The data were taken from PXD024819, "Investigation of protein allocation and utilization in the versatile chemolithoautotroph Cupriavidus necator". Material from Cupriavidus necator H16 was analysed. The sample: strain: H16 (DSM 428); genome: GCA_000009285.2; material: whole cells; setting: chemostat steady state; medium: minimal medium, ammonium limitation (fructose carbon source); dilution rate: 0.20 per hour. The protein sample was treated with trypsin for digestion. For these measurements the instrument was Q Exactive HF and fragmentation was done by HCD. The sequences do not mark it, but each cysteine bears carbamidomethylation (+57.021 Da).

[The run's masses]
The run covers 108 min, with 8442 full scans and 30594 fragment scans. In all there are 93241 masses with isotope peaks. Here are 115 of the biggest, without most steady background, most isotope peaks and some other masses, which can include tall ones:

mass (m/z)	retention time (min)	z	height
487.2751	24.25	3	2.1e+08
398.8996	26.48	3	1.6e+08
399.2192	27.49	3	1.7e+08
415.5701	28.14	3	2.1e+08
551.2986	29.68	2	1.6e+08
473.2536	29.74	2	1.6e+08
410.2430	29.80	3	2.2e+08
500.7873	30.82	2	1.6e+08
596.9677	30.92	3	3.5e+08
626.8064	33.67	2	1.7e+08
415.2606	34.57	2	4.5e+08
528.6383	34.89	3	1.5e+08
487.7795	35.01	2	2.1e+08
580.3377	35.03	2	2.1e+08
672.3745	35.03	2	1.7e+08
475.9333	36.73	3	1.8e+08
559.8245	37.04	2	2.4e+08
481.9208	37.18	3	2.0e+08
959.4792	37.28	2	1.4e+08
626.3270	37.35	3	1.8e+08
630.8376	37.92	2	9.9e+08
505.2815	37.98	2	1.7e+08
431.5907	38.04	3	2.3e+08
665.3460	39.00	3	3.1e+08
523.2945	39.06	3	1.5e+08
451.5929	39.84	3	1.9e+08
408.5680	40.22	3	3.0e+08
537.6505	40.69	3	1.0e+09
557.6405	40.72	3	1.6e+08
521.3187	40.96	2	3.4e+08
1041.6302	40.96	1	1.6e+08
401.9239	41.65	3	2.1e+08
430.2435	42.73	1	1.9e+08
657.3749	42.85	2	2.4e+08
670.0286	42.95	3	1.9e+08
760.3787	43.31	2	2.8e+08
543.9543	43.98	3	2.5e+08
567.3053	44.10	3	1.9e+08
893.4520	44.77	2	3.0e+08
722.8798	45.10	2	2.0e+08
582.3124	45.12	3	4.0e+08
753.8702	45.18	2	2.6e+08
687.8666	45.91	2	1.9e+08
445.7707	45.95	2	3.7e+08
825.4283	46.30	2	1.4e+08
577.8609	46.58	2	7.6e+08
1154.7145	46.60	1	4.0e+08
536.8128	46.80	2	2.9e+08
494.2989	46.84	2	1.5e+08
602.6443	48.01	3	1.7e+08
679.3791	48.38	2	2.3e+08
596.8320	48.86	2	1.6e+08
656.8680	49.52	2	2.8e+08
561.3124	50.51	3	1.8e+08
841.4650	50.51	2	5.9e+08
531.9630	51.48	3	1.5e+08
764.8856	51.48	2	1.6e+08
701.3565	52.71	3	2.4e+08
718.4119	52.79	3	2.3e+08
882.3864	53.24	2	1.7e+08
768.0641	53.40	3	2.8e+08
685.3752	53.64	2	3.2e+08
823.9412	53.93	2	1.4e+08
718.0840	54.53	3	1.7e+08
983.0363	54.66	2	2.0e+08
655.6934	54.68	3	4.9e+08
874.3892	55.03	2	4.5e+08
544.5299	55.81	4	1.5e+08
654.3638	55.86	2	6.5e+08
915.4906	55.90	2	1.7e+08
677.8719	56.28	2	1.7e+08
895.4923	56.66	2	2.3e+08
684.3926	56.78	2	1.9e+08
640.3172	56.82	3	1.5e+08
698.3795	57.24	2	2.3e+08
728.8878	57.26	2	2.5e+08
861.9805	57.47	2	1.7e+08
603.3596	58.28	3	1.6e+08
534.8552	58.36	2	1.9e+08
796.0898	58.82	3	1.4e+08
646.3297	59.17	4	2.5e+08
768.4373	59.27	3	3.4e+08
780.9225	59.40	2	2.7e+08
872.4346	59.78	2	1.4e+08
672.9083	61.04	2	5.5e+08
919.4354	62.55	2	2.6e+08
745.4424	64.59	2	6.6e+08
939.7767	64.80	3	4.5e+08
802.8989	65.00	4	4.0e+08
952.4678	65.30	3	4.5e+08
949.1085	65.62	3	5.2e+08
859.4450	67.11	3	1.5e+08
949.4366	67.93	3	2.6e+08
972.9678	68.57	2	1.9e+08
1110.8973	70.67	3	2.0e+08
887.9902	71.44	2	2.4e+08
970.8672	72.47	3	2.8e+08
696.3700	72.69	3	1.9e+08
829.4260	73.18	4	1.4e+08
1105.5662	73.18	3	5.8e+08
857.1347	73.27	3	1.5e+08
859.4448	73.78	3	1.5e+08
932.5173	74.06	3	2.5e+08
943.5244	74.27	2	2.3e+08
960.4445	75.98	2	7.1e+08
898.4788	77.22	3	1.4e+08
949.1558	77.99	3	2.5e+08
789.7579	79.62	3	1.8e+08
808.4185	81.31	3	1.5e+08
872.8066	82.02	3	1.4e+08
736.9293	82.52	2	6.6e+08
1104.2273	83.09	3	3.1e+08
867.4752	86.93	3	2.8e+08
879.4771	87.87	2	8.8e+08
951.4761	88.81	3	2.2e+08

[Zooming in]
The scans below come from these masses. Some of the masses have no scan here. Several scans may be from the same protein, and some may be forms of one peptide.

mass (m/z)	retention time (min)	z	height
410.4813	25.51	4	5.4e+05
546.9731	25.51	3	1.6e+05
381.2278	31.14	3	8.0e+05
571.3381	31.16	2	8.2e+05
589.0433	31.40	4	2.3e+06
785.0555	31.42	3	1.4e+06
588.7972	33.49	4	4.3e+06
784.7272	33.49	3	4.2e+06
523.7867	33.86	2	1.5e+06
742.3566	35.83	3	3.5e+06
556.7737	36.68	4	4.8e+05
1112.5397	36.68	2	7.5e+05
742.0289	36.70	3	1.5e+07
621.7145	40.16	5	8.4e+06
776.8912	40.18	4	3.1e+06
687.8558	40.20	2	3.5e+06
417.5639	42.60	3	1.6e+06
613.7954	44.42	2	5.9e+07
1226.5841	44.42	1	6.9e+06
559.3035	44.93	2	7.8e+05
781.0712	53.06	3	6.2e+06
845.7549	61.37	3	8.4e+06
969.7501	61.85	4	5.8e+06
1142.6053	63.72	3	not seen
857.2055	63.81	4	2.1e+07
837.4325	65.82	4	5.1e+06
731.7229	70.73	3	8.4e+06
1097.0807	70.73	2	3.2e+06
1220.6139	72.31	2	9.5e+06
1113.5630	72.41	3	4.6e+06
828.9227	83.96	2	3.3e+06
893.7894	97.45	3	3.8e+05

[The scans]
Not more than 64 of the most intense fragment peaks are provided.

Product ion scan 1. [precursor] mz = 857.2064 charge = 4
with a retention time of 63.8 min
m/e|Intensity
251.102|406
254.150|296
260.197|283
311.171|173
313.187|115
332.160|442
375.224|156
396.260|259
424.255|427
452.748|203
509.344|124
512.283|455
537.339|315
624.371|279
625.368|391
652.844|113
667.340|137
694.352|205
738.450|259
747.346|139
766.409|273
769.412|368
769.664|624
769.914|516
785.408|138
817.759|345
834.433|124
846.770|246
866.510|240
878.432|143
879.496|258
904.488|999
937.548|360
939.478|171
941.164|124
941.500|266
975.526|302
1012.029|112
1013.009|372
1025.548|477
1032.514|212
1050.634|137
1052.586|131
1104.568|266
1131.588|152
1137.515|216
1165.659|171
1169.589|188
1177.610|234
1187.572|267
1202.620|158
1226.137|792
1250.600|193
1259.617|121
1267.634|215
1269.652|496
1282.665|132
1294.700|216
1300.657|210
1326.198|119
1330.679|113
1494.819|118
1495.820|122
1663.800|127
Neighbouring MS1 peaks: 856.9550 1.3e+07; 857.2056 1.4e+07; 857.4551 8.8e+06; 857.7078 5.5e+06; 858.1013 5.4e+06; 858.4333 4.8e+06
Annotated peaks:
mz,ion
260.197,y2
375.224,y3
512.283,y4
625.368,y5
313.187,y5^2
738.450,y6
866.510,y7
937.548,y8
1050.634,y9
1165.659,y10
1294.700,y11
1494.819,y13
1012.029,y17^2
1177.610,y20^2
785.408,y20^3
1226.137,y21^2
817.759,y21^3
1269.652,y22^2
846.770,y22^3
1326.198,y23^2
941.164,y25^3
1025.548,y28^3
769.412,y28^4
251.102,b2
769.914,b15^2
332.160,b3-H2O
1052.586,b11-H2O
254.150,internal-VPG
311.171,internal-PGVG
424.255,internal-PGVGL
537.339,internal-PGVGLI
769.664,y28^4 isotope
941.500,y25^3 isotope
1495.820,y13 isotope
Sequences that fit:
1. YSVPGVGLISPPPHHDIYSIEDLAQLIHDLK via the M+2 peak 0.99

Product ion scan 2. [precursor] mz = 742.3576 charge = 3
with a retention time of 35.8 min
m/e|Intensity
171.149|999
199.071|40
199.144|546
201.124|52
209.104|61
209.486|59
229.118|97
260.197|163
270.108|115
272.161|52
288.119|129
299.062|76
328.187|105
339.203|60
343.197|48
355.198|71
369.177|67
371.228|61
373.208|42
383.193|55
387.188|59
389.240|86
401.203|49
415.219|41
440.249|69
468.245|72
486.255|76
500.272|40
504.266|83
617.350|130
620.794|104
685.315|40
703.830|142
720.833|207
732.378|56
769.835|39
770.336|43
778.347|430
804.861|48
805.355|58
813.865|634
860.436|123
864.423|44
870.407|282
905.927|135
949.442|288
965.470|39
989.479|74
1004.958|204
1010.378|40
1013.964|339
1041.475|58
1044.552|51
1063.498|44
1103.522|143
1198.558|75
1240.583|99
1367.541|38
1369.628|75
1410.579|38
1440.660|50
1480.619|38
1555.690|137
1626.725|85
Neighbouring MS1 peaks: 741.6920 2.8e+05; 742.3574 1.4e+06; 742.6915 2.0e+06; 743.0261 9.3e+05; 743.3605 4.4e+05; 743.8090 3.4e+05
Annotated peaks:
mz,ion
260.197,y2
389.240,y3
504.266,y4
617.350,y5
732.378,y6
860.436,y8
989.479,y9
1103.522,y10
1240.583,y11
620.794,y11^2
1369.628,y12
685.315,y12^2
1440.660,y13
720.833,y13^2
1555.690,y14
778.347,y14^2
1626.725,y15
813.865,y15^2
870.407,y16^2
905.927,y17^2
949.442,y18^2
1013.964,y19^2
1063.498,y20^2
199.144,b2
328.187,b3
415.219,b4
486.255,b5
804.861,b16^2
371.228,y3-H2O
769.835,y14-NH3^2
805.355,y15-NH3^2
1004.958,y19-H2O^2
468.245,b5-H2O
171.149,a2
201.124,internal-VE-CO
229.118,internal-VE
270.108,internal-ESA-H2O
272.161,internal-SAI
288.119,internal-ESA
343.197,internal-SAIA
387.188,internal-VESA
401.203,internal-ESAI
770.336,y14-NH3^2 isotope
Sequences that fit:
1. VVESAIAN(+0.98)AEHNEGADIDELK 0.99

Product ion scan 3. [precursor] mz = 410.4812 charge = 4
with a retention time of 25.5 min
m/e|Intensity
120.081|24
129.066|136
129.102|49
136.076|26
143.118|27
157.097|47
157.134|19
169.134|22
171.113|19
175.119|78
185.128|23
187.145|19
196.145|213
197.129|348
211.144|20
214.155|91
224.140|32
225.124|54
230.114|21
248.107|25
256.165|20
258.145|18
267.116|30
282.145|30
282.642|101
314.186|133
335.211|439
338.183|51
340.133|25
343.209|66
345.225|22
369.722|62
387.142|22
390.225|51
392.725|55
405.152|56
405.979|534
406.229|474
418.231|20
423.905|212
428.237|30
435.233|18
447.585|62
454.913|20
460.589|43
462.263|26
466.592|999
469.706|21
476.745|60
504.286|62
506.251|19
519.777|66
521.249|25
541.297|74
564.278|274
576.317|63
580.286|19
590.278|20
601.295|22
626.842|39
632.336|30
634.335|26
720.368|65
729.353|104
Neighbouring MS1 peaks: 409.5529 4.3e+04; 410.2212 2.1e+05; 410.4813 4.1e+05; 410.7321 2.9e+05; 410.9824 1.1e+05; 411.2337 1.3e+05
Annotated peaks:
mz,ion
175.119,y1
343.209,y3
335.211,y6^2
392.725,y7^2
314.186,y8^3
390.225,y10^3
423.905,y11^3
447.585,y12^3
466.592,y13^3
504.286,y14^3
428.237,b8^2
462.263,y8-NH3^2
519.777,y9-NH3^2
576.317,y10-NH3^2
626.842,y11-NH3^2
224.140,b2-H2O
225.124,b2-NH3
282.145,b3-NH3
476.745,b9-H2O^2
214.155,a2
405.979,precursor-H2O^4
406.229,precursor-NH3^4
129.066,internal-GA
143.118,internal-IG-CO
171.113,internal-IG
230.114,internal-GAT
Sequences that fit:
1. QIGATLDRN(+0.98)GLRPAR 0.99

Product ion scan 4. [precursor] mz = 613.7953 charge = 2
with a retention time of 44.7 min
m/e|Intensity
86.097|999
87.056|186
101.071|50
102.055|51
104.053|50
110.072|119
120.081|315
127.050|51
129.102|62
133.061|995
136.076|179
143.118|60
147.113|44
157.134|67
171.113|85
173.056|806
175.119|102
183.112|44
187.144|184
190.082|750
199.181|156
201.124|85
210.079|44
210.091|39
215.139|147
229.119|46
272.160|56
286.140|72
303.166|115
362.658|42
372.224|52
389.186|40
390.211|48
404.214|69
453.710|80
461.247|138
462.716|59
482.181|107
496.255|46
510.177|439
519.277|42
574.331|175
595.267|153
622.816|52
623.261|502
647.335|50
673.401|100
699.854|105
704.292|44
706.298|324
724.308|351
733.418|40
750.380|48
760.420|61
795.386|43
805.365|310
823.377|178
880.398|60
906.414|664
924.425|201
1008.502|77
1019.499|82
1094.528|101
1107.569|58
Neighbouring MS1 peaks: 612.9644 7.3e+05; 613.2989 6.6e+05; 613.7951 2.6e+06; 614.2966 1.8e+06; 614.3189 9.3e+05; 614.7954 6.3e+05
Annotated peaks:
mz,ion
133.061,y1
190.082,y2
303.166,y3
404.214,y4
510.177,b4
623.261,b5
724.308,b6
362.658,b6^2
823.377,b7
924.425,b8
462.716,b8^2
1094.528,b10
173.056,y2-NH3
286.140,y3-NH3
706.298,b6-H2O
805.365,b7-H2O
906.414,b8-H2O
453.710,b8-H2O^2
1019.499,b9-H2O
482.181,a4
595.267,a5
795.386,a7
143.118,internal-LG-CO
171.113,internal-LG
183.112,internal-TV-H2O
187.144,internal-IT-CO
201.124,internal-TV
215.139,internal-IT
272.160,internal-TLG
86.097,imm L/I
87.056,imm N
101.071,imm Q
110.072,imm H
Sequences that fit:
1. (-17.03)-QTCHITVTLGN 0.99

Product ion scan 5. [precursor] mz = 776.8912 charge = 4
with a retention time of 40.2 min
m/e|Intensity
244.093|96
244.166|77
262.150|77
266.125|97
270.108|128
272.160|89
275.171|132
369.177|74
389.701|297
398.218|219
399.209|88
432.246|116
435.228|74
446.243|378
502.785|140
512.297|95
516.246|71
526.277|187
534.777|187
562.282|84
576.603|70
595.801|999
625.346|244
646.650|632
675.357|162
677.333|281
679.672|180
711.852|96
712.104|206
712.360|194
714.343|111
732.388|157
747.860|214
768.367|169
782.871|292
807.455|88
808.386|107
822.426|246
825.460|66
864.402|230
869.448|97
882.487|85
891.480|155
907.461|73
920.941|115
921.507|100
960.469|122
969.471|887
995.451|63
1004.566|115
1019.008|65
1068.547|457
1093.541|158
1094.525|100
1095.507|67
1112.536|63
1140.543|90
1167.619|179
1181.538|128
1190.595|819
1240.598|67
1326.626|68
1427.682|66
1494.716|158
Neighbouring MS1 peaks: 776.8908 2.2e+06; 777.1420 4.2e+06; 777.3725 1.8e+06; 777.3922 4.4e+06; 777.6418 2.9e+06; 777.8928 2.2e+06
Annotated peaks:
mz,ion
275.171,y3
562.282,y6
732.388,y8
869.448,y9
435.228,y9^2
1112.536,y11
1326.626,y13
1427.682,y14
714.343,y14^2
782.871,y15^2
864.402,y16^2
576.603,y16^3
920.941,y17^2
969.471,y18^2
646.650,y18^3
1019.008,y19^2
679.672,y19^3
1140.543,y22^2
1240.598,y24^2
711.852,y27^4
398.218,b3
526.277,b4
625.346,b5
825.460,b7
882.487,b8
1068.547,b10
534.777,b10^2
1167.619,b11
1094.525,y11-H2O
1095.507,y11-NH3
960.469,y18-H2O^2
807.455,b7-H2O
244.093,internal-QD
266.125,internal-HQ
272.160,internal-LSA
712.104,y27^4 isotope
712.360,y27^4 2nd isotope
Sequences that fit:
1. IFHQVSLGADVPLYHTDVQDHGLSAEAGK 0.99

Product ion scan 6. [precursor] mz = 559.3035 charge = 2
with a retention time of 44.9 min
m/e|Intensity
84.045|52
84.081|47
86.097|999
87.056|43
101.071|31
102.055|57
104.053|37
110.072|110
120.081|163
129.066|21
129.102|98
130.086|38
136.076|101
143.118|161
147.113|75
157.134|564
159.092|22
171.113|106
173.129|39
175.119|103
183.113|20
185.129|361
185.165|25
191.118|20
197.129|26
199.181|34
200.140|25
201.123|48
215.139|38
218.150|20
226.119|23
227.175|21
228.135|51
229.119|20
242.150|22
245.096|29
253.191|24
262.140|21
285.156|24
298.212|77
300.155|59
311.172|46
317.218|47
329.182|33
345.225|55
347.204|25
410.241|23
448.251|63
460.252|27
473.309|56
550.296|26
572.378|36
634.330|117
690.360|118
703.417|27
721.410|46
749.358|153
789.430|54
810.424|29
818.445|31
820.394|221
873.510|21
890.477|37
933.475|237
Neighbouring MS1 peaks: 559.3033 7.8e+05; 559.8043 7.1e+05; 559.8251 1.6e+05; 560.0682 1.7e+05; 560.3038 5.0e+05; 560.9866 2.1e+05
Annotated peaks:
mz,ion
175.119,y1
347.204,y3
448.251,y4
634.330,y5
749.358,y6
820.394,y7
933.475,y8
185.129,b2
298.212,b3
157.134,a2
550.296,precursor-H2O^2
199.181,internal-LL-CO
227.175,internal-LL
86.097,imm L/I
159.092,imm W
Sequences that fit:
1. ALLADWTTAR 0.99
Likely co-fragmented peptide: ALDDMVGVGLK, 2+, precursor 559.30. Ions: y1 147.113, b3 300.155, y3 317.218, y5 473.309, y6 572.378, y7 703.417, y8 818.445

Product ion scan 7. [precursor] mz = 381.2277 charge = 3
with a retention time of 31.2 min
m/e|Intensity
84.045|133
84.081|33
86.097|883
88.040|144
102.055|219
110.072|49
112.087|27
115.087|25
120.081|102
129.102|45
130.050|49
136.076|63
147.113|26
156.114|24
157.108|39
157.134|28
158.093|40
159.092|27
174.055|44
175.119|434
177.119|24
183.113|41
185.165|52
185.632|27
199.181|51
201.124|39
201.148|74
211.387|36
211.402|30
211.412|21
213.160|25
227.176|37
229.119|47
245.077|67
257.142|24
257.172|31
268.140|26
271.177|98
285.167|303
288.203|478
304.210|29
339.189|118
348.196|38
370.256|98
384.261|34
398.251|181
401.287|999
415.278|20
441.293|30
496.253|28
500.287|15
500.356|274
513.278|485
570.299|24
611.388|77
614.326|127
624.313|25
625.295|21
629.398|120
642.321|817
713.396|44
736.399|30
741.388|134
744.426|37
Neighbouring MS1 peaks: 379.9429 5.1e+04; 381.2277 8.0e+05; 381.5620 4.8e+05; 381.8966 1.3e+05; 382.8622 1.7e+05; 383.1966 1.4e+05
Annotated peaks:
mz,ion
175.119,y1
288.203,y2
401.287,y3
201.148,y3^2
500.356,y4
629.398,y5
744.426,y6
285.167,b2
398.251,b3
513.278,b4
257.142,b4^2
642.321,b5
741.388,b6
157.108,y1-H2O
158.093,y1-NH3
271.177,y2-NH3
384.261,y3-NH3
611.388,y5-H2O
268.140,b2-NH3
496.253,b4-NH3
624.313,b5-H2O
625.295,b5-NH3
257.172,a2
370.256,a3
614.326,a5
713.396,a6
185.165,internal-VI-CO
199.181,internal-IL-CO
201.124,internal-LD-CO
213.160,internal-VI
227.176,internal-IL
229.119,internal-LD
245.077,internal-DE
84.045,imm E-H2O
86.097,imm L/I
88.040,imm D
102.055,imm E
112.087,imm R-NH3
Sequences that fit:
1. RQLDEVILR 0.99

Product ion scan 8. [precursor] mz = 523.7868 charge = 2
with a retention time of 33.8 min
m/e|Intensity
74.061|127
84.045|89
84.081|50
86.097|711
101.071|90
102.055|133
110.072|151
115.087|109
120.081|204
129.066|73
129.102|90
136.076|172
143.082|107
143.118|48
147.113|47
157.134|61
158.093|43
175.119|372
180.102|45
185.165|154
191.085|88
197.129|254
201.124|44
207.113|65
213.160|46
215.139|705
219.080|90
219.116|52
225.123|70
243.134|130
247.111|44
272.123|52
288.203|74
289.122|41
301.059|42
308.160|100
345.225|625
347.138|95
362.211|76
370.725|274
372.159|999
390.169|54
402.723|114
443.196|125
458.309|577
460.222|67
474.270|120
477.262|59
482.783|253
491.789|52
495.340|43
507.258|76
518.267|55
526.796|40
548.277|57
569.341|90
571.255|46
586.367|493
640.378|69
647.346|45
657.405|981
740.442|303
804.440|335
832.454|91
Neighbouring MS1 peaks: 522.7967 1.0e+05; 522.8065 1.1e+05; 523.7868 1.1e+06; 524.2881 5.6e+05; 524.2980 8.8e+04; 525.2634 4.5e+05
Annotated peaks:
mz,ion
175.119,y1
288.203,y2
345.225,y3
458.309,y4
586.367,y5
657.405,y6
804.440,y7
402.723,y7^2
243.134,b2
390.169,b3
158.093,y1-NH3
569.341,y5-NH3
640.378,y6-NH3
740.442,y7-CH4SO
370.725,y7-CH4SO^2
225.123,b2-H2O
372.159,b3-H2O
443.196,b4-H2O
571.255,b5-H2O
102.055,a1
215.139,a2
491.789,precursor-CH4SO^2
191.085,internal-M(+15.99)A-CO
219.080,internal-M(+15.99)A
347.138,internal-M(+15.99)AQ
460.222,internal-IM(+15.99)AQ
84.045,imm E-H2O
86.097,imm L/I
101.071,imm Q
Sequences that fit:
1. EIM(+15.99)AQLGIR 0.99

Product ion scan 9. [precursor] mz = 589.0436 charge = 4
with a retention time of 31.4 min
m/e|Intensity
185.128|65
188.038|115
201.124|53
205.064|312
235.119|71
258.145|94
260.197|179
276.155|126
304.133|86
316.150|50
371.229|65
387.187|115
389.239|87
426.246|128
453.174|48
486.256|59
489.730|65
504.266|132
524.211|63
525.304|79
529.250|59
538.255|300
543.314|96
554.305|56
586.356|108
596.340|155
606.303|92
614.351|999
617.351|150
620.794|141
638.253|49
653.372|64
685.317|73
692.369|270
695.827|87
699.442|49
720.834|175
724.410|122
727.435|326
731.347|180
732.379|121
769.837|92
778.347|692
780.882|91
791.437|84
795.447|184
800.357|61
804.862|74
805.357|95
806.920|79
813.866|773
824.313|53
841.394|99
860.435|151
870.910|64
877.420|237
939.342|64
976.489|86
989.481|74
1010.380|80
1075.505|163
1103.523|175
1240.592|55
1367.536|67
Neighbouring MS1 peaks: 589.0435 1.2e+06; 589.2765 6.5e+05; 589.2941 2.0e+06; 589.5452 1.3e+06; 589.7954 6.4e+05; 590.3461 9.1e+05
Against scan 2, this peptide measures about 128.09 Da heavier. Recurring here: scan 2's y8, y9, y10, y11^2, y12^2, y13^2, y14^2 and y15^2. Moved by the same mass: scan 2's b4 to 543.314 (b5 here), b5 to 614.351 (b6 here).
Annotated peaks:
mz,ion
260.197,y2
389.239,y3
504.266,y4
617.351,y5
732.379,y6
860.435,y8
989.481,y9
1103.523,y10
620.794,y11^2
685.317,y12^2
720.834,y13^2
778.347,y14^2
813.866,y15^2
543.314,b5
614.351,b6
727.435,b7
371.229,y3-H2O
486.256,y4-H2O
769.837,y14-NH3^2
804.862,y15-H2O^2
805.357,y15-NH3^2
525.304,b5-H2O
596.340,b6-H2O
586.356,a6
699.442,a7
185.128,internal-AI
316.150,internal-VES
387.187,internal-VESA
453.174,internal-N(+0.98)AEH
Sequences that fit:
1. KVVESAIAN(+0.98)AEHNEGADIDELK 0.99

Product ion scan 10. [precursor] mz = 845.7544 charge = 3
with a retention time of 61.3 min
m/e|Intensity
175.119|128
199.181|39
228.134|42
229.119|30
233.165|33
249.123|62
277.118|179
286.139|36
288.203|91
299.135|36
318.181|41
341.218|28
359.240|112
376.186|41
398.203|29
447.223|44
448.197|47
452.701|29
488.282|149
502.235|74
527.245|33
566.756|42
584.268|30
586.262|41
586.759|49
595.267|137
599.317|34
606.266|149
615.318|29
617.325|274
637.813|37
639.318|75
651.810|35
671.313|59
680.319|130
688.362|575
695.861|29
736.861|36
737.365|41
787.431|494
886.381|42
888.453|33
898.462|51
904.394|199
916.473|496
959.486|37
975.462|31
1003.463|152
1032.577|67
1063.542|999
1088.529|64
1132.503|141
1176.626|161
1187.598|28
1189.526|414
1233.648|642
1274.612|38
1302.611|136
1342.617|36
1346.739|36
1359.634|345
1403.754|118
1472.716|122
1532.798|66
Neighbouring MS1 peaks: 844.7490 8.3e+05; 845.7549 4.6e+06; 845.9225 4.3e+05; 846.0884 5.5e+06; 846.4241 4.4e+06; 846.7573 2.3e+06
Annotated peaks:
mz,ion
175.119,y1
288.203,y2
359.240,y3
488.282,y4
617.325,y5
688.362,y6
787.431,y7
916.473,y8
1063.542,y9
1176.626,y10
1233.648,y11
1346.739,y12
1403.754,y13
1532.798,y14
448.197,b3
606.266,b5
904.394,b8
452.701,b8^2
1003.463,b9
502.235,b9^2
1132.503,b10
566.756,b10^2
1189.526,b11
595.267,b11^2
1302.611,b12
651.810,b12^2
1359.634,b13
680.319,b13^2
1472.716,b14
736.861,b14^2
599.317,y5-H2O
898.462,y8-H2O
886.381,b8-H2O
586.262,b11-H2O^2
586.759,b11-NH3^2
1342.617,b13-NH3
671.313,b13-H2O^2
975.462,a9
1274.612,a12
228.134,internal-GIG
229.119,internal-VE
249.123,internal-FE-CO
277.118,internal-FE
286.139,internal-TPS
299.135,internal-PSN
318.181,internal-GIF
341.218,internal-GIGI
376.186,internal-FEV
398.203,internal-PSNV
447.223,internal-GIFE
527.245,internal-PSNVE
584.268,internal-PSNVEG
737.365,b14^2 isotope
Sequences that fit:
1. YFHGTPSNVEGIGIFEVAEEALR 0.99

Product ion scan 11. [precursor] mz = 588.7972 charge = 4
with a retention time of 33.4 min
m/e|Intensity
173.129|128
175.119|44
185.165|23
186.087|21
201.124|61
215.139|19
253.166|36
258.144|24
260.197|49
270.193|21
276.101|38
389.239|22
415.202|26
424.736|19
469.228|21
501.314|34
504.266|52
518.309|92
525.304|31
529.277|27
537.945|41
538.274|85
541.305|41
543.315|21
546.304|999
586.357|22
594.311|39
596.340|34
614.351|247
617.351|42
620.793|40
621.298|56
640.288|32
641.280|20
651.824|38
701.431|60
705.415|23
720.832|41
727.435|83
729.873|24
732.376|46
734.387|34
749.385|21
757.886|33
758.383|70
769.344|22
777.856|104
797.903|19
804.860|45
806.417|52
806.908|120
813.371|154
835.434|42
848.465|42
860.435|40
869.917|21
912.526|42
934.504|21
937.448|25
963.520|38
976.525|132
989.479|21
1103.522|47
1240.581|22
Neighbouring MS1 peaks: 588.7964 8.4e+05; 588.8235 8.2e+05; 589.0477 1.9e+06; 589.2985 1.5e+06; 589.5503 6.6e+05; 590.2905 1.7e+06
Relative to scan 9, the neutral mass is about 0.99 Da lighter. Recurring here: scan 9's y4, y5, y6, y8, y9, y10, y11^2 and y13^2. Moved by the same mass, divided by the ion's charge: that scan's y14^2 to 777.856, y15^2 to 813.371.
Annotated peaks:
mz,ion
260.197,y2
389.239,y3
504.266,y4
617.351,y5
732.376,y6
860.435,y8
989.479,y9
1103.522,y10
1240.581,y11
620.793,y11^2
720.832,y13^2
777.856,y14^2
813.371,y15^2
869.917,y16^2
543.315,b5
614.351,b6
727.435,b7
769.344,y14-NH3^2
804.860,y15-NH3^2
525.304,b5-H2O
596.340,b6-H2O
586.357,a6
621.298,y11^2 isotope
Sequences that fit:
1. KVVESAIANAEHNEGADIDELK 0.99

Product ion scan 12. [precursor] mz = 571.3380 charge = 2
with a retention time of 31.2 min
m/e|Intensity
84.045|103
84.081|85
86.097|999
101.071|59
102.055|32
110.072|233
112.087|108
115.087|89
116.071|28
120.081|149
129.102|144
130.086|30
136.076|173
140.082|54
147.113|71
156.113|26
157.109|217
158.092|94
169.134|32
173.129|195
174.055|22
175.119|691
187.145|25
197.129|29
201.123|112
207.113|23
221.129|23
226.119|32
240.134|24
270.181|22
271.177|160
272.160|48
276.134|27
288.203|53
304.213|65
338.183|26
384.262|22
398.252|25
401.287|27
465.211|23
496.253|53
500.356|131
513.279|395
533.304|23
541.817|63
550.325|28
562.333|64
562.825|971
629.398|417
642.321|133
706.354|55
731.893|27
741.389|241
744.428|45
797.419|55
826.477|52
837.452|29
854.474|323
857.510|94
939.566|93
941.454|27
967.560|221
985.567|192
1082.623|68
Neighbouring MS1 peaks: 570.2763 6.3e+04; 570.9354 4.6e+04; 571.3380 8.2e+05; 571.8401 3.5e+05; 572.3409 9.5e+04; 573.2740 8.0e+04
The same neutral mass as scan 7, in a different charge state and at about the same time. The peaks in common include that scan's b5, b6, y1, y2, y3, y4, y5 and y6.
Annotated peaks:
mz,ion
175.119,y1
288.203,y2
401.287,y3
500.356,y4
629.398,y5
744.428,y6
857.510,y7
985.567,y8
398.252,b3
513.279,b4
642.321,b5
741.389,b6
854.474,b7
967.560,b8
157.109,y1-H2O
158.092,y1-NH3
271.177,y2-NH3
384.262,y3-NH3
496.253,b4-NH3
837.452,b7-NH3
826.477,a7
939.566,a8
562.333,precursor-H2O^2
562.825,precursor-NH3^2
84.045,imm E-H2O
86.097,imm L/I
101.071,imm Q
102.055,imm E
112.087,imm R-NH3
Sequences that fit:
1. RQLDEVILR 0.99

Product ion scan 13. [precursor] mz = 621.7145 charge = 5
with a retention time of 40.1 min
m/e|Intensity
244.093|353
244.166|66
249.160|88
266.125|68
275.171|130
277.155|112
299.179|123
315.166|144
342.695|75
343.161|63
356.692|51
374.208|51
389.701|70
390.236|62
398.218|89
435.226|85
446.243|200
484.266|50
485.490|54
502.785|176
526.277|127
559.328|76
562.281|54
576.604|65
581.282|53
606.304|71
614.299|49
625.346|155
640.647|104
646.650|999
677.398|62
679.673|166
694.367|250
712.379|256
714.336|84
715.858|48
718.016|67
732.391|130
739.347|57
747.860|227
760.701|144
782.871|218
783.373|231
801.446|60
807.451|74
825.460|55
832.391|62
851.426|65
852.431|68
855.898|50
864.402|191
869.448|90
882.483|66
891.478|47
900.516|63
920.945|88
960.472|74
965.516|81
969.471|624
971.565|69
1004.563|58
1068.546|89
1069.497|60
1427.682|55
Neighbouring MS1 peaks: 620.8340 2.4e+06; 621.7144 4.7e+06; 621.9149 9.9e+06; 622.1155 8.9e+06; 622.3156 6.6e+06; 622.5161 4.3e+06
Same neutral mass as scan 5, in a different charge state and at about the same time. The peaks in common include scan 5's y14^2, y15^2, y16^2, y16^3, y17^2, y18^2, y18^3 and y19^3.
Annotated peaks:
mz,ion
275.171,y3
562.281,y6
732.391,y8
869.448,y9
435.226,y9^2
606.304,y12^2
1427.682,y14
714.336,y14^2
782.871,y15^2
864.402,y16^2
576.604,y16^3
920.945,y17^2
614.299,y17^3
969.471,y18^2
646.650,y18^3
679.673,y19^3
718.016,y20^3
760.701,y22^3
398.218,b3
526.277,b4
625.346,b5
712.379,b6
356.692,b6^2
825.460,b7
882.483,b8
1068.546,b10
960.472,y18-H2O^2
694.367,b6-H2O
807.451,b7-H2O
244.093,internal-QD
249.160,internal-LY-CO
266.125,internal-HQ
277.155,internal-LY
315.166,internal-QVS
343.161,internal-DVQ
374.208,internal-PLY
783.373,y15^2 isotope
Sequences that fit:
1. IFHQVSLGADVPLYHTDVQDHGLSAEAGK 0.99

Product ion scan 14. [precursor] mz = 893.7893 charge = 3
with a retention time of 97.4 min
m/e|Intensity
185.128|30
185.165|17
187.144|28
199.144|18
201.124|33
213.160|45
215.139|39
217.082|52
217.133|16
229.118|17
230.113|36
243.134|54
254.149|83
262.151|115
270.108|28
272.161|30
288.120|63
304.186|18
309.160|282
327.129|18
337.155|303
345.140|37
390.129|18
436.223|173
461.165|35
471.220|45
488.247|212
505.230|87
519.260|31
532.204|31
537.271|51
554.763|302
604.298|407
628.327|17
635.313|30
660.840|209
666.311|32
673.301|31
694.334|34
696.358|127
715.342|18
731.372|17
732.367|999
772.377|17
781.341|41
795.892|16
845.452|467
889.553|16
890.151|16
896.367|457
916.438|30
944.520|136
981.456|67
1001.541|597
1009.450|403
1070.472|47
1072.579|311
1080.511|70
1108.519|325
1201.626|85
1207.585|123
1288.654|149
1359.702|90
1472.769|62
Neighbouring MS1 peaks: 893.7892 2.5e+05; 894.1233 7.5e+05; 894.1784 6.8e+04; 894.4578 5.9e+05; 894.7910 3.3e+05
Annotated peaks:
mz,ion
262.151,y2
488.247,y4
635.313,y5
732.367,y6
845.452,y7
944.520,y8
1001.541,y9
1072.579,y10
1201.626,y11
1288.654,y12
1359.702,y13
1472.769,y14
337.155,b2
436.223,b3
537.271,b4
666.311,b5
781.341,b6
896.367,b7
1009.450,b8
1108.519,b9
1207.585,b10
471.220,y4-NH3
715.342,y6-NH3
519.260,b4-H2O
309.160,a2
981.456,a8
185.128,internal-LA
185.165,internal-IV-CO
199.144,internal-VV
201.124,internal-VT
213.160,internal-IV
217.082,internal-SE
229.118,internal-DI
254.149,internal-LAS-H2O
270.108,internal-ASE-H2O
272.161,internal-LAS
288.120,internal-ASE
345.140,internal-SEAG
Sequences that fit:
1. (+26.02)-FYVTEDDIVVLASEAGVLPFPESR 0.80

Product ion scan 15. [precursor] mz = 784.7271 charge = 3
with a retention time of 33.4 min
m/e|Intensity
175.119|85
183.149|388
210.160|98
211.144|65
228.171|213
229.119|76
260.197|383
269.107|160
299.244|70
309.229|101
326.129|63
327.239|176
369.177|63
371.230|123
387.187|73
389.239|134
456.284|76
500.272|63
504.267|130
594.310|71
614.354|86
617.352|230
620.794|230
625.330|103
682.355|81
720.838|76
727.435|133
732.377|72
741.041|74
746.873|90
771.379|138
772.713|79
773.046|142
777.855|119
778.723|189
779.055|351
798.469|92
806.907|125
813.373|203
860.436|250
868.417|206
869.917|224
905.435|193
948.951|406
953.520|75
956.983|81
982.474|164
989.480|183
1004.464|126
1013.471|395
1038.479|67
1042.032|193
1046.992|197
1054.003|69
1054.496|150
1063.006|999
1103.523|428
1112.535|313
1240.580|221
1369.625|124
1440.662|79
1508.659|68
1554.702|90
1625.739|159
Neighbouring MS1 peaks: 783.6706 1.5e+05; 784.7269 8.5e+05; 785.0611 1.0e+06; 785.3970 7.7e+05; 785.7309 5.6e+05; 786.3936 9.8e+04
Same neutral mass as scan 11, in a different charge state and at about the same time. Recurring here: that scan's y9, y10, y11, y11^2, y13^2, y14^2, y15^2 and y16^2.
Annotated peaks:
mz,ion
260.197,y2
389.239,y3
504.267,y4
617.352,y5
732.377,y6
860.436,y8
989.480,y9
1103.523,y10
1240.580,y11
620.794,y11^2
1369.625,y12
1440.662,y13
720.838,y13^2
1554.702,y14
777.855,y14^2
1625.739,y15
813.373,y15^2
869.917,y16^2
905.435,y17^2
948.951,y18^2
1013.471,y19^2
1063.006,y20^2
1112.535,y21^2
228.171,b2
327.239,b3
456.284,b4
614.354,b6
727.435,b7
798.469,b8
625.330,b12^2
682.355,b13^2
746.873,b14^2
868.417,b17^2
982.474,b19^2
1046.992,b20^2
371.230,y3-H2O
1004.464,y19-H2O^2
1054.003,y20-H2O^2
1054.496,y20-NH3^2
210.160,b2-H2O
211.144,b2-NH3
309.229,b3-H2O
1038.479,b20-NH3^2
299.244,a3
778.723,precursor-H2O^3
779.055,precursor-NH3^3
229.119,internal-VE
387.187,internal-VESA
Sequences that fit:
1. KVVESAIANAEHNEGADIDELK 0.99

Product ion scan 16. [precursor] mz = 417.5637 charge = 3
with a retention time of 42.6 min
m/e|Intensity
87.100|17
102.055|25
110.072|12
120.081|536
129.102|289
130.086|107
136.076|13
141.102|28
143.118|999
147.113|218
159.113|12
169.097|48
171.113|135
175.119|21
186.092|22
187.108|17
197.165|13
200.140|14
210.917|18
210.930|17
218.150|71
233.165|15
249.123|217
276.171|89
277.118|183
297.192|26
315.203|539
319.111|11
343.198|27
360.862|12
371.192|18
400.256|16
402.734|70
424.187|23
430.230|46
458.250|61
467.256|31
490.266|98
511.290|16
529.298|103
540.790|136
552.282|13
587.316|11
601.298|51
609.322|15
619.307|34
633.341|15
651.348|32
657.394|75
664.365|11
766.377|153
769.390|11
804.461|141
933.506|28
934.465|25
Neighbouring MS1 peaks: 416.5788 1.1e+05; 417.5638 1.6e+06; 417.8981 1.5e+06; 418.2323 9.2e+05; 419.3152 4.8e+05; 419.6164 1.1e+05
Annotated peaks:
mz,ion
147.113,y1
218.150,y2
315.203,y3
430.230,y4
529.298,y5
657.394,y6
804.461,y7
402.734,y7^2
933.506,y8
467.256,y8^2
540.790,y9^2
360.862,y9^3
171.113,b2
129.102,y1-H2O
130.086,y1-NH3
200.140,y2-H2O
297.192,y3-H2O
511.290,y5-H2O
458.250,y8-H2O^2
143.118,a2
141.102,internal-PA-CO
169.097,internal-PA
249.123,internal-FE-CO
276.171,internal-FK
277.118,internal-FE
343.198,internal-KVD
424.187,internal-FEF
490.266,internal-FKVD
552.282,internal-FEFK
102.055,imm E
120.081,imm F
Sequences that fit:
1. GLFEFKVDPAK 0.99

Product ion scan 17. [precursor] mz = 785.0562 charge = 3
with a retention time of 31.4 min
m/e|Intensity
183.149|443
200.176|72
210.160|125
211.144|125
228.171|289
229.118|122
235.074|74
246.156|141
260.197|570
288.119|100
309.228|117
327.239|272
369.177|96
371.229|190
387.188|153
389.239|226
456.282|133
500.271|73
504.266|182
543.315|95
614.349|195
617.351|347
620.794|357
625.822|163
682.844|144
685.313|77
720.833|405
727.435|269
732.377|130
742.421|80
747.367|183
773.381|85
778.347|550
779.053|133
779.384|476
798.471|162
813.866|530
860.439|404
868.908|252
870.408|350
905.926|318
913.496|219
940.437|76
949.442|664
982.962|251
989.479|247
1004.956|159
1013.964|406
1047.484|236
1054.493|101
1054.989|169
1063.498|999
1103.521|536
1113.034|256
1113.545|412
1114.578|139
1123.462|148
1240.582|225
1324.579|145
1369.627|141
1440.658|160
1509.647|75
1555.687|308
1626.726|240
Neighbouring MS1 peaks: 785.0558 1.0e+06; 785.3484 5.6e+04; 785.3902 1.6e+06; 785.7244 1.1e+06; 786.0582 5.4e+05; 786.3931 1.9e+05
Same neutral mass as scan 9, at another charge and at about the same time. Recurring here: that scan's y8, y9, y10, y11^2, y12^2, y13^2, y14^2 and y15^2.
Annotated peaks:
mz,ion
260.197,y2
389.239,y3
504.266,y4
617.351,y5
732.377,y6
860.439,y8
989.479,y9
1103.521,y10
1240.582,y11
620.794,y11^2
1369.627,y12
685.313,y12^2
1440.658,y13
720.833,y13^2
1555.687,y14
778.347,y14^2
1626.726,y15
813.866,y15^2
870.408,y16^2
905.926,y17^2
949.442,y18^2
1013.964,y19^2
1063.498,y20^2
1113.034,y21^2
228.171,b2
327.239,b3
456.282,b4
543.315,b5
614.349,b6
727.435,b7
798.471,b8
913.496,b9
625.822,b12^2
682.844,b13^2
747.367,b14^2
868.908,b17^2
982.962,b19^2
1047.484,b20^2
371.229,y3-H2O
940.437,y18-H2O^2
1004.956,y19-H2O^2
1054.493,y20-H2O^2
1054.989,y20-NH3^2
210.160,b2-H2O
211.144,b2-NH3
309.228,b3-H2O
200.176,a2
779.053,precursor-H2O^3
779.384,precursor-NH3^3
229.118,internal-VE
288.119,internal-ESA
387.188,internal-VESA
1113.545,y21^2 isotope
Sequences that fit:
1. KVVESAIAN(+0.98)AEHNEGADIDELK 0.99

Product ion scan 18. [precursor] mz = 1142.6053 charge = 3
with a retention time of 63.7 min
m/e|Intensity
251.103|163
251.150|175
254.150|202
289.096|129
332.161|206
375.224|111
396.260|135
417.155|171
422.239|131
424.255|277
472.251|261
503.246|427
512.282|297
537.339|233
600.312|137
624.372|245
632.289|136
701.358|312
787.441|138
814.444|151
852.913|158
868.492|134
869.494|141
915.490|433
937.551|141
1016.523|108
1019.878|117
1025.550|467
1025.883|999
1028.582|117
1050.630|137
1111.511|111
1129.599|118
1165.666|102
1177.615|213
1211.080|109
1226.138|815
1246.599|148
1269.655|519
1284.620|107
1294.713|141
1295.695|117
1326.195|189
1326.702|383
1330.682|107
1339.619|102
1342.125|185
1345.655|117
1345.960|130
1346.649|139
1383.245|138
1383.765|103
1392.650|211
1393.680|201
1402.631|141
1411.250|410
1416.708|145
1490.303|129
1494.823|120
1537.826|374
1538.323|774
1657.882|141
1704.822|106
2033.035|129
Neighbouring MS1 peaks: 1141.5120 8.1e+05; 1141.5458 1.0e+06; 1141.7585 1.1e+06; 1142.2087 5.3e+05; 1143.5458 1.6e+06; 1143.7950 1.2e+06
Annotated peaks:
mz,ion
375.224,y3
512.282,y4
937.551,y8
1050.630,y9
1165.666,y10
1294.713,y11
1494.823,y13
1657.882,y14
1177.615,y20^2
1226.138,y21^2
1269.655,y22^2
1326.195,y23^2
1411.250,y25^2
1537.826,y28^2
1025.550,y28^3
251.103,b2
332.161,b3-H2O
868.492,b9-H2O
254.150,internal-VPG
424.255,internal-PGVGL
537.339,internal-PGVGLI
869.494,b9-H2O isotope
1025.883,y28^3 isotope
1326.702,y23^2 isotope
1538.323,y28^2 isotope
Sequences that fit:
1. YSVPGVGLISPPPHHDIYSIEDLAQLIHDLK via the M+2 peak 0.99

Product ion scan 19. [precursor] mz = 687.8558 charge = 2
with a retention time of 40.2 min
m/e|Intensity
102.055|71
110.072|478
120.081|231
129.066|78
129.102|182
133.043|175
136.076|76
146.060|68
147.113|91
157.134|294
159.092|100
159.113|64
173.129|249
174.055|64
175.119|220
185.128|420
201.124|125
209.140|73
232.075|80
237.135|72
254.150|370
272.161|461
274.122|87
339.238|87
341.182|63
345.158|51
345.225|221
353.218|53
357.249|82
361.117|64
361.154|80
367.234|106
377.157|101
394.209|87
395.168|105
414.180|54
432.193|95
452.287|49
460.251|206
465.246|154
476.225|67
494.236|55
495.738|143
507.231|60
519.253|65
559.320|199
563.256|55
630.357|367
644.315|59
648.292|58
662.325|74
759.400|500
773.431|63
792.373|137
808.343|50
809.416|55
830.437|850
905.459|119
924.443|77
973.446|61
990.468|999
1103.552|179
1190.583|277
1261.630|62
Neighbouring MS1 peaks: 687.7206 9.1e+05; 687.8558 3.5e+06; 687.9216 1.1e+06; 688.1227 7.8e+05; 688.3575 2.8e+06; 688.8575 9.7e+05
Annotated peaks:
mz,ion
175.119,y1
345.225,y3
460.251,y4
559.320,y5
630.357,y6
759.400,y7
830.437,y8
990.468,y9
495.738,y9^2
1103.552,y10
1190.583,y11
1261.630,y12
185.128,b2
272.161,b3
973.446,y9-NH3
254.150,b3-H2O
367.234,b4-H2O
157.134,a2
173.129,internal-SL-CO
201.124,internal-SL
232.075,internal-CA
274.122,internal-LC
345.158,internal-LCA
361.117,internal-CAE
361.154,internal-SLC
432.193,internal-ASLC
102.055,imm E
133.043,imm C(cam)
Sequences that fit:
1. LASLCAEAVDAVR 0.99

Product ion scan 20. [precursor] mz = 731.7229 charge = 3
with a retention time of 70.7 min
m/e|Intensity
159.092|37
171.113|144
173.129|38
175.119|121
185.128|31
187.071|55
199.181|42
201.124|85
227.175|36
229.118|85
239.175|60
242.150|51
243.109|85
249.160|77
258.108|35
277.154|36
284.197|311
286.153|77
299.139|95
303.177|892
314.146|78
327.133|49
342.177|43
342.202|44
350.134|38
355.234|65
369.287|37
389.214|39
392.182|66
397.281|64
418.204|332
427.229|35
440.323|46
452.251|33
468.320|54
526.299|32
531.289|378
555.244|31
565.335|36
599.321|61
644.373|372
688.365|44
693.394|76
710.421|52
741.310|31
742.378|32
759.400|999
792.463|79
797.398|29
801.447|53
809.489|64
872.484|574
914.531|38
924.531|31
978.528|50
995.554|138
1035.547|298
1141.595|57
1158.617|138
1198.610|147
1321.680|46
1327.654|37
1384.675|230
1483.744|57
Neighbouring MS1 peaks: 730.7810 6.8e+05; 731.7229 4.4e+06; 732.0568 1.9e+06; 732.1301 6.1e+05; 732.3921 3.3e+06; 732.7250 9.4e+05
Annotated peaks:
mz,ion
175.119,y1
303.177,y2
418.204,y3
531.289,y4
644.373,y5
759.400,y6
872.484,y7
1035.547,y8
1198.610,y9
1327.654,y10
1384.675,y11
1483.744,y12
742.378,y12^2
171.113,b2
284.197,b3
397.281,b4
468.320,b5
710.421,b7
809.489,b8
995.554,b10
1158.617,b11
1321.680,b12
286.153,y2-NH3
797.398,y13-H2O^2
565.335,b6-NH3
693.394,b7-NH3
792.463,b8-NH3
978.528,b10-NH3
1141.595,b11-NH3
369.287,a4
440.323,a5
185.128,internal-LA
187.071,internal-GE
199.181,internal-LL-CO
201.124,internal-LD-CO
227.175,internal-LL
229.118,internal-LD
243.109,internal-NQ
249.160,internal-YL-CO
277.154,internal-YL
299.139,internal-YY-CO
314.146,internal-ANQ
327.133,internal-YY
342.177,internal-NQV
342.202,internal-LDL
350.134,internal-GEY
392.182,internal-YLD
427.229,internal-LANQ
555.244,internal-YYLD
Sequences that fit:
1. GLLLANQVGEYYLDLLDQR 0.99

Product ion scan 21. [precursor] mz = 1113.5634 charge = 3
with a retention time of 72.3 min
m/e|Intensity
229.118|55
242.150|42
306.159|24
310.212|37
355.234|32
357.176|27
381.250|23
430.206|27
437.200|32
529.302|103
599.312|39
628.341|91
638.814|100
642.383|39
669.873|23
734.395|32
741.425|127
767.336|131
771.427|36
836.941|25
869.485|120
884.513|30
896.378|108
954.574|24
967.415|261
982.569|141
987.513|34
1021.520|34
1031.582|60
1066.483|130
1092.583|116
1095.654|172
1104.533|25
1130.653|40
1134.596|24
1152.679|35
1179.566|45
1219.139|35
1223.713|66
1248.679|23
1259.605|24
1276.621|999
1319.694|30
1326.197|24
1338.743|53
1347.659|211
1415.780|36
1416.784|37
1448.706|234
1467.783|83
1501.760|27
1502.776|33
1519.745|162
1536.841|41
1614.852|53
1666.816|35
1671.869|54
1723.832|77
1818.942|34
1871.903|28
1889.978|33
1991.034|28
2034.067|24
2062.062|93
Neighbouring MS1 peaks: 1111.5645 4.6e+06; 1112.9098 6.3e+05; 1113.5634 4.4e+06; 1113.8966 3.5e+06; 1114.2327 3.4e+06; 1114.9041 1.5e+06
Annotated peaks:
mz,ion
306.159,y2
437.200,y3
767.336,y6
896.378,y7
967.415,y8
1066.483,y9
1179.566,y10
1276.621,y11
638.814,y11^2
1347.659,y12
1448.706,y13
1519.745,y14
1666.816,y15
1723.832,y16
430.206,b4
628.341,b6
741.425,b7
869.485,b9
982.569,b10
1095.654,b11
1152.679,b12
1223.713,b13
1338.743,b14
669.873,b14^2
1467.783,b15
734.395,b15^2
1614.852,b16
1671.869,b17
1818.942,b18
1889.978,b19
1991.034,b20
2062.062,b21
1259.605,y11-NH3
954.574,a10
2034.067,a21
242.150,internal-IGA
310.212,internal-PLV
355.234,internal-IGAL
357.176,internal-LGAD
381.250,internal-APLV
Sequences that fit:
1. TGRDVVIGALLGADEFGFATAPLVAEGCIMMR via the M+1 peak 0.99

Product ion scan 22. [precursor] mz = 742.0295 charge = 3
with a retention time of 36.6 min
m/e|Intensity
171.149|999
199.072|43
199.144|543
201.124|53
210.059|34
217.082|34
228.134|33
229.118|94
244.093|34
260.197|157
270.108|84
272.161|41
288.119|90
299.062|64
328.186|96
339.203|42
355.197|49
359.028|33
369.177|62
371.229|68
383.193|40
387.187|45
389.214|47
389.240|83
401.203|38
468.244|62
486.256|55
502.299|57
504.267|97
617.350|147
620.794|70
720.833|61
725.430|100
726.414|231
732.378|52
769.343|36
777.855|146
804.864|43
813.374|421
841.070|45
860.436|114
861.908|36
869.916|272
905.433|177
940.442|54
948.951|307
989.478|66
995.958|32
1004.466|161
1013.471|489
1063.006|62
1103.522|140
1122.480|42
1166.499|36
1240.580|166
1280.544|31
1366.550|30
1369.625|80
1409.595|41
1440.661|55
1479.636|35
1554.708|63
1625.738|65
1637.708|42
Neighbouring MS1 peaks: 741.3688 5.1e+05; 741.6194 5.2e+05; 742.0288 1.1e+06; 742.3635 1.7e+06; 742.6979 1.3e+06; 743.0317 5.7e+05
Compared with scan 2, the neutral mass is about 0.98 Da lighter. The peaks in common include that scan's y8, y9, y10, y11, y11^2, y12, y13 and y13^2. Shifted by that mass, divided by the ion's charge: that scan's y14 to 1554.708, y14^2 to 777.855, y15 to 1625.738, y15^2 to 813.374, y16^2 to 869.916.
Annotated peaks:
mz,ion
260.197,y2
389.240,y3
504.267,y4
617.350,y5
732.378,y6
860.436,y8
989.478,y9
1103.522,y10
1240.580,y11
620.794,y11^2
1369.625,y12
1440.661,y13
720.833,y13^2
1554.708,y14
777.855,y14^2
1625.738,y15
813.374,y15^2
869.916,y16^2
905.433,y17^2
948.951,y18^2
1013.471,y19^2
1063.006,y20^2
199.144,b2
328.186,b3
486.256,b5
371.229,y3-H2O
769.343,y14-NH3^2
804.864,y15-NH3^2
940.442,y18-NH3^2
1004.466,y19-H2O^2
468.244,b5-H2O
171.149,a2
199.072,internal-ES-H2O
201.124,internal-VE-CO
217.082,internal-ES
229.118,internal-VE
244.093,internal-NE
270.108,internal-ESA-H2O
272.161,internal-SAI
288.119,internal-ESA
387.187,internal-VESA
401.203,internal-ESAI
Sequences that fit:
1. VVESAIANAEHNEGADIDELK 0.99

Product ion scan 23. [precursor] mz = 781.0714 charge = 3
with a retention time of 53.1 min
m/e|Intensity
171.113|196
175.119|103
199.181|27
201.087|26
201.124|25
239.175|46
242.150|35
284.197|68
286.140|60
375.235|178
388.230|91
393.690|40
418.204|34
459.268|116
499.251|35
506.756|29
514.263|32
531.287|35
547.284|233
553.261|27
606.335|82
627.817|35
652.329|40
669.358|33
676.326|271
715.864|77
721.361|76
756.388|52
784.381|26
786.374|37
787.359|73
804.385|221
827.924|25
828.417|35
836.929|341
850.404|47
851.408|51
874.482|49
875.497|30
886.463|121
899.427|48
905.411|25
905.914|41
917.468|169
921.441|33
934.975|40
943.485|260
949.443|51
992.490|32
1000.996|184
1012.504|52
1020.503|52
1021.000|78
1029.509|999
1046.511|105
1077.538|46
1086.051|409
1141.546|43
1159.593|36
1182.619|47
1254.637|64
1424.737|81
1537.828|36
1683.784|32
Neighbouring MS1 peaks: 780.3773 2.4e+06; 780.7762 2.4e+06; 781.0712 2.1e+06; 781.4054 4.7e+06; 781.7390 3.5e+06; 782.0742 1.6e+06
Annotated peaks:
mz,ion
175.119,y1
375.235,y3
547.284,y5
676.326,y6
804.385,y7
917.468,y8
1046.511,y9
1159.593,y10
715.864,y12^2
836.929,y14^2
886.463,y15^2
943.485,y16^2
1000.996,y17^2
1029.509,y18^2
1086.051,y19^2
171.113,b2
284.197,b3
669.358,b7
1182.619,b11
1424.737,b13
1537.828,b14
786.374,y7-H2O
787.359,y7-NH3
393.690,y7-H2O^2
827.924,y14-H2O^2
828.417,y14-NH3^2
934.975,y16-NH3^2
992.490,y17-NH3^2
1020.503,y18-H2O^2
1021.000,y18-NH3^2
1077.538,y19-NH3^2
553.261,b6-NH3
652.329,b7-NH3
201.124,internal-SL
242.150,internal-LQ
286.140,internal-LGD
514.263,internal-IERD
Sequences that fit:
1. GLLGDNVIERDLELQEGDSLR 0.99
Likely co-fragmented peptide: ASTDPFVHQFVHAEADGPVPFHYAGPSLAEDFAGGVR, 5+, precursor 779.98. Ions: y4 388.230, y5 459.268, y6 606.335, y7 721.361, y8 850.404, y9 921.441

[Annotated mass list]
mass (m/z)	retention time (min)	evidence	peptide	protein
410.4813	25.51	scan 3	QIGATLDRN(+0.98)GLRPAR	gltB1
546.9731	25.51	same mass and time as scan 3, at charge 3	QIGATLDRN(+0.98)GLRPAR	gltB1
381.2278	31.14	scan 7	RQLDEVILR	gltB1
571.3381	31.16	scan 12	RQLDEVILR	gltB1
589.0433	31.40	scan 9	KVVESAIAN(+0.98)AEHNEGADIDELK	rplV
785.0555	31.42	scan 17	KVVESAIAN(+0.98)AEHNEGADIDELK	rplV
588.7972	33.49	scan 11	KVVESAIANAEHNEGADIDELK	rplV
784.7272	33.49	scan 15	KVVESAIANAEHNEGADIDELK	rplV
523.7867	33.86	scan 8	EIM(+15.99)AQLGIR	gltB1
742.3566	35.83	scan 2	VVESAIAN(+0.98)AEHNEGADIDELK	rplV
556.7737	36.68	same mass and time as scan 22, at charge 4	VVESAIANAEHNEGADIDELK	rplV
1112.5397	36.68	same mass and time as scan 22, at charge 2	VVESAIANAEHNEGADIDELK	rplV
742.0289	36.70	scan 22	VVESAIANAEHNEGADIDELK	rplV
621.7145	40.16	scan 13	IFHQVSLGADVPLYHTDVQDHGLSAEAGK	gltB1
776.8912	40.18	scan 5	IFHQVSLGADVPLYHTDVQDHGLSAEAGK	gltB1
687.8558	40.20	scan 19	LASLCAEAVDAVR	gltB1
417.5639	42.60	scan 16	GLFEFKVDPAK	gltB1
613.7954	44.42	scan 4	(-17.03)-QTCHITVTLGN	rplV
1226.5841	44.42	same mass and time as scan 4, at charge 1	(-17.03)-QTCHITVTLGN	rplV
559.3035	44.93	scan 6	ALLADWTTAR	gltB1
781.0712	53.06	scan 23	GLLGDNVIERDLELQEGDSLR	gltB1
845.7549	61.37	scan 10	YFHGTPSNVEGIGIFEVAEEALR	gltB1
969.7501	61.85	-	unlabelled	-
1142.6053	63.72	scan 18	YSVPGVGLISPPPHHDIYSIEDLAQLIHDLK via the M+2 peak	gltB1
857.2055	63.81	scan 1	YSVPGVGLISPPPHHDIYSIEDLAQLIHDLK via the M+2 peak	gltB1
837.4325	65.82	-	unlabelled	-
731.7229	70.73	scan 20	GLLLANQVGEYYLDLLDQR	gltB1
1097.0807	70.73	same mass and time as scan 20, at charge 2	GLLLANQVGEYYLDLLDQR	gltB1
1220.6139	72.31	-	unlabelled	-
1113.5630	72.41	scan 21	TGRDVVIGALLGADEFGFATAPLVAEGCIMMR via the M+1 peak	gltB1
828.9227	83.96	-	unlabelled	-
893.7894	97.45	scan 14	(+26.02)-FYVTEDDIVVLASEAGVLPFPESR (uncertain)	gltB1, if the peptide is right

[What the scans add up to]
- Scans 1, 3, 5, 6, 7, 8, 10, 12, 13, 16, 18, 19, 20, 21 and 23: 12 peptides of Glutamate synthase [NADPH] large chain (gltB1, Q0K672). These scans cover residues 228-246, 387-401, 639-651, 790-812, 888-898, 973-993, 1047-1077, 1164-1195, 1237-1245, 1276-1304, 1532-1540 and 1557-1566 of its 1601 residues. Scan 14 may belong here too.
- Scans 2, 4, 9, 11, 15, 17 and 22: 3 peptides of Large ribosomal subunit protein uL22 (rplV, Q0K624). These scans cover residues 49-70 and 99-109 of its 109 residues.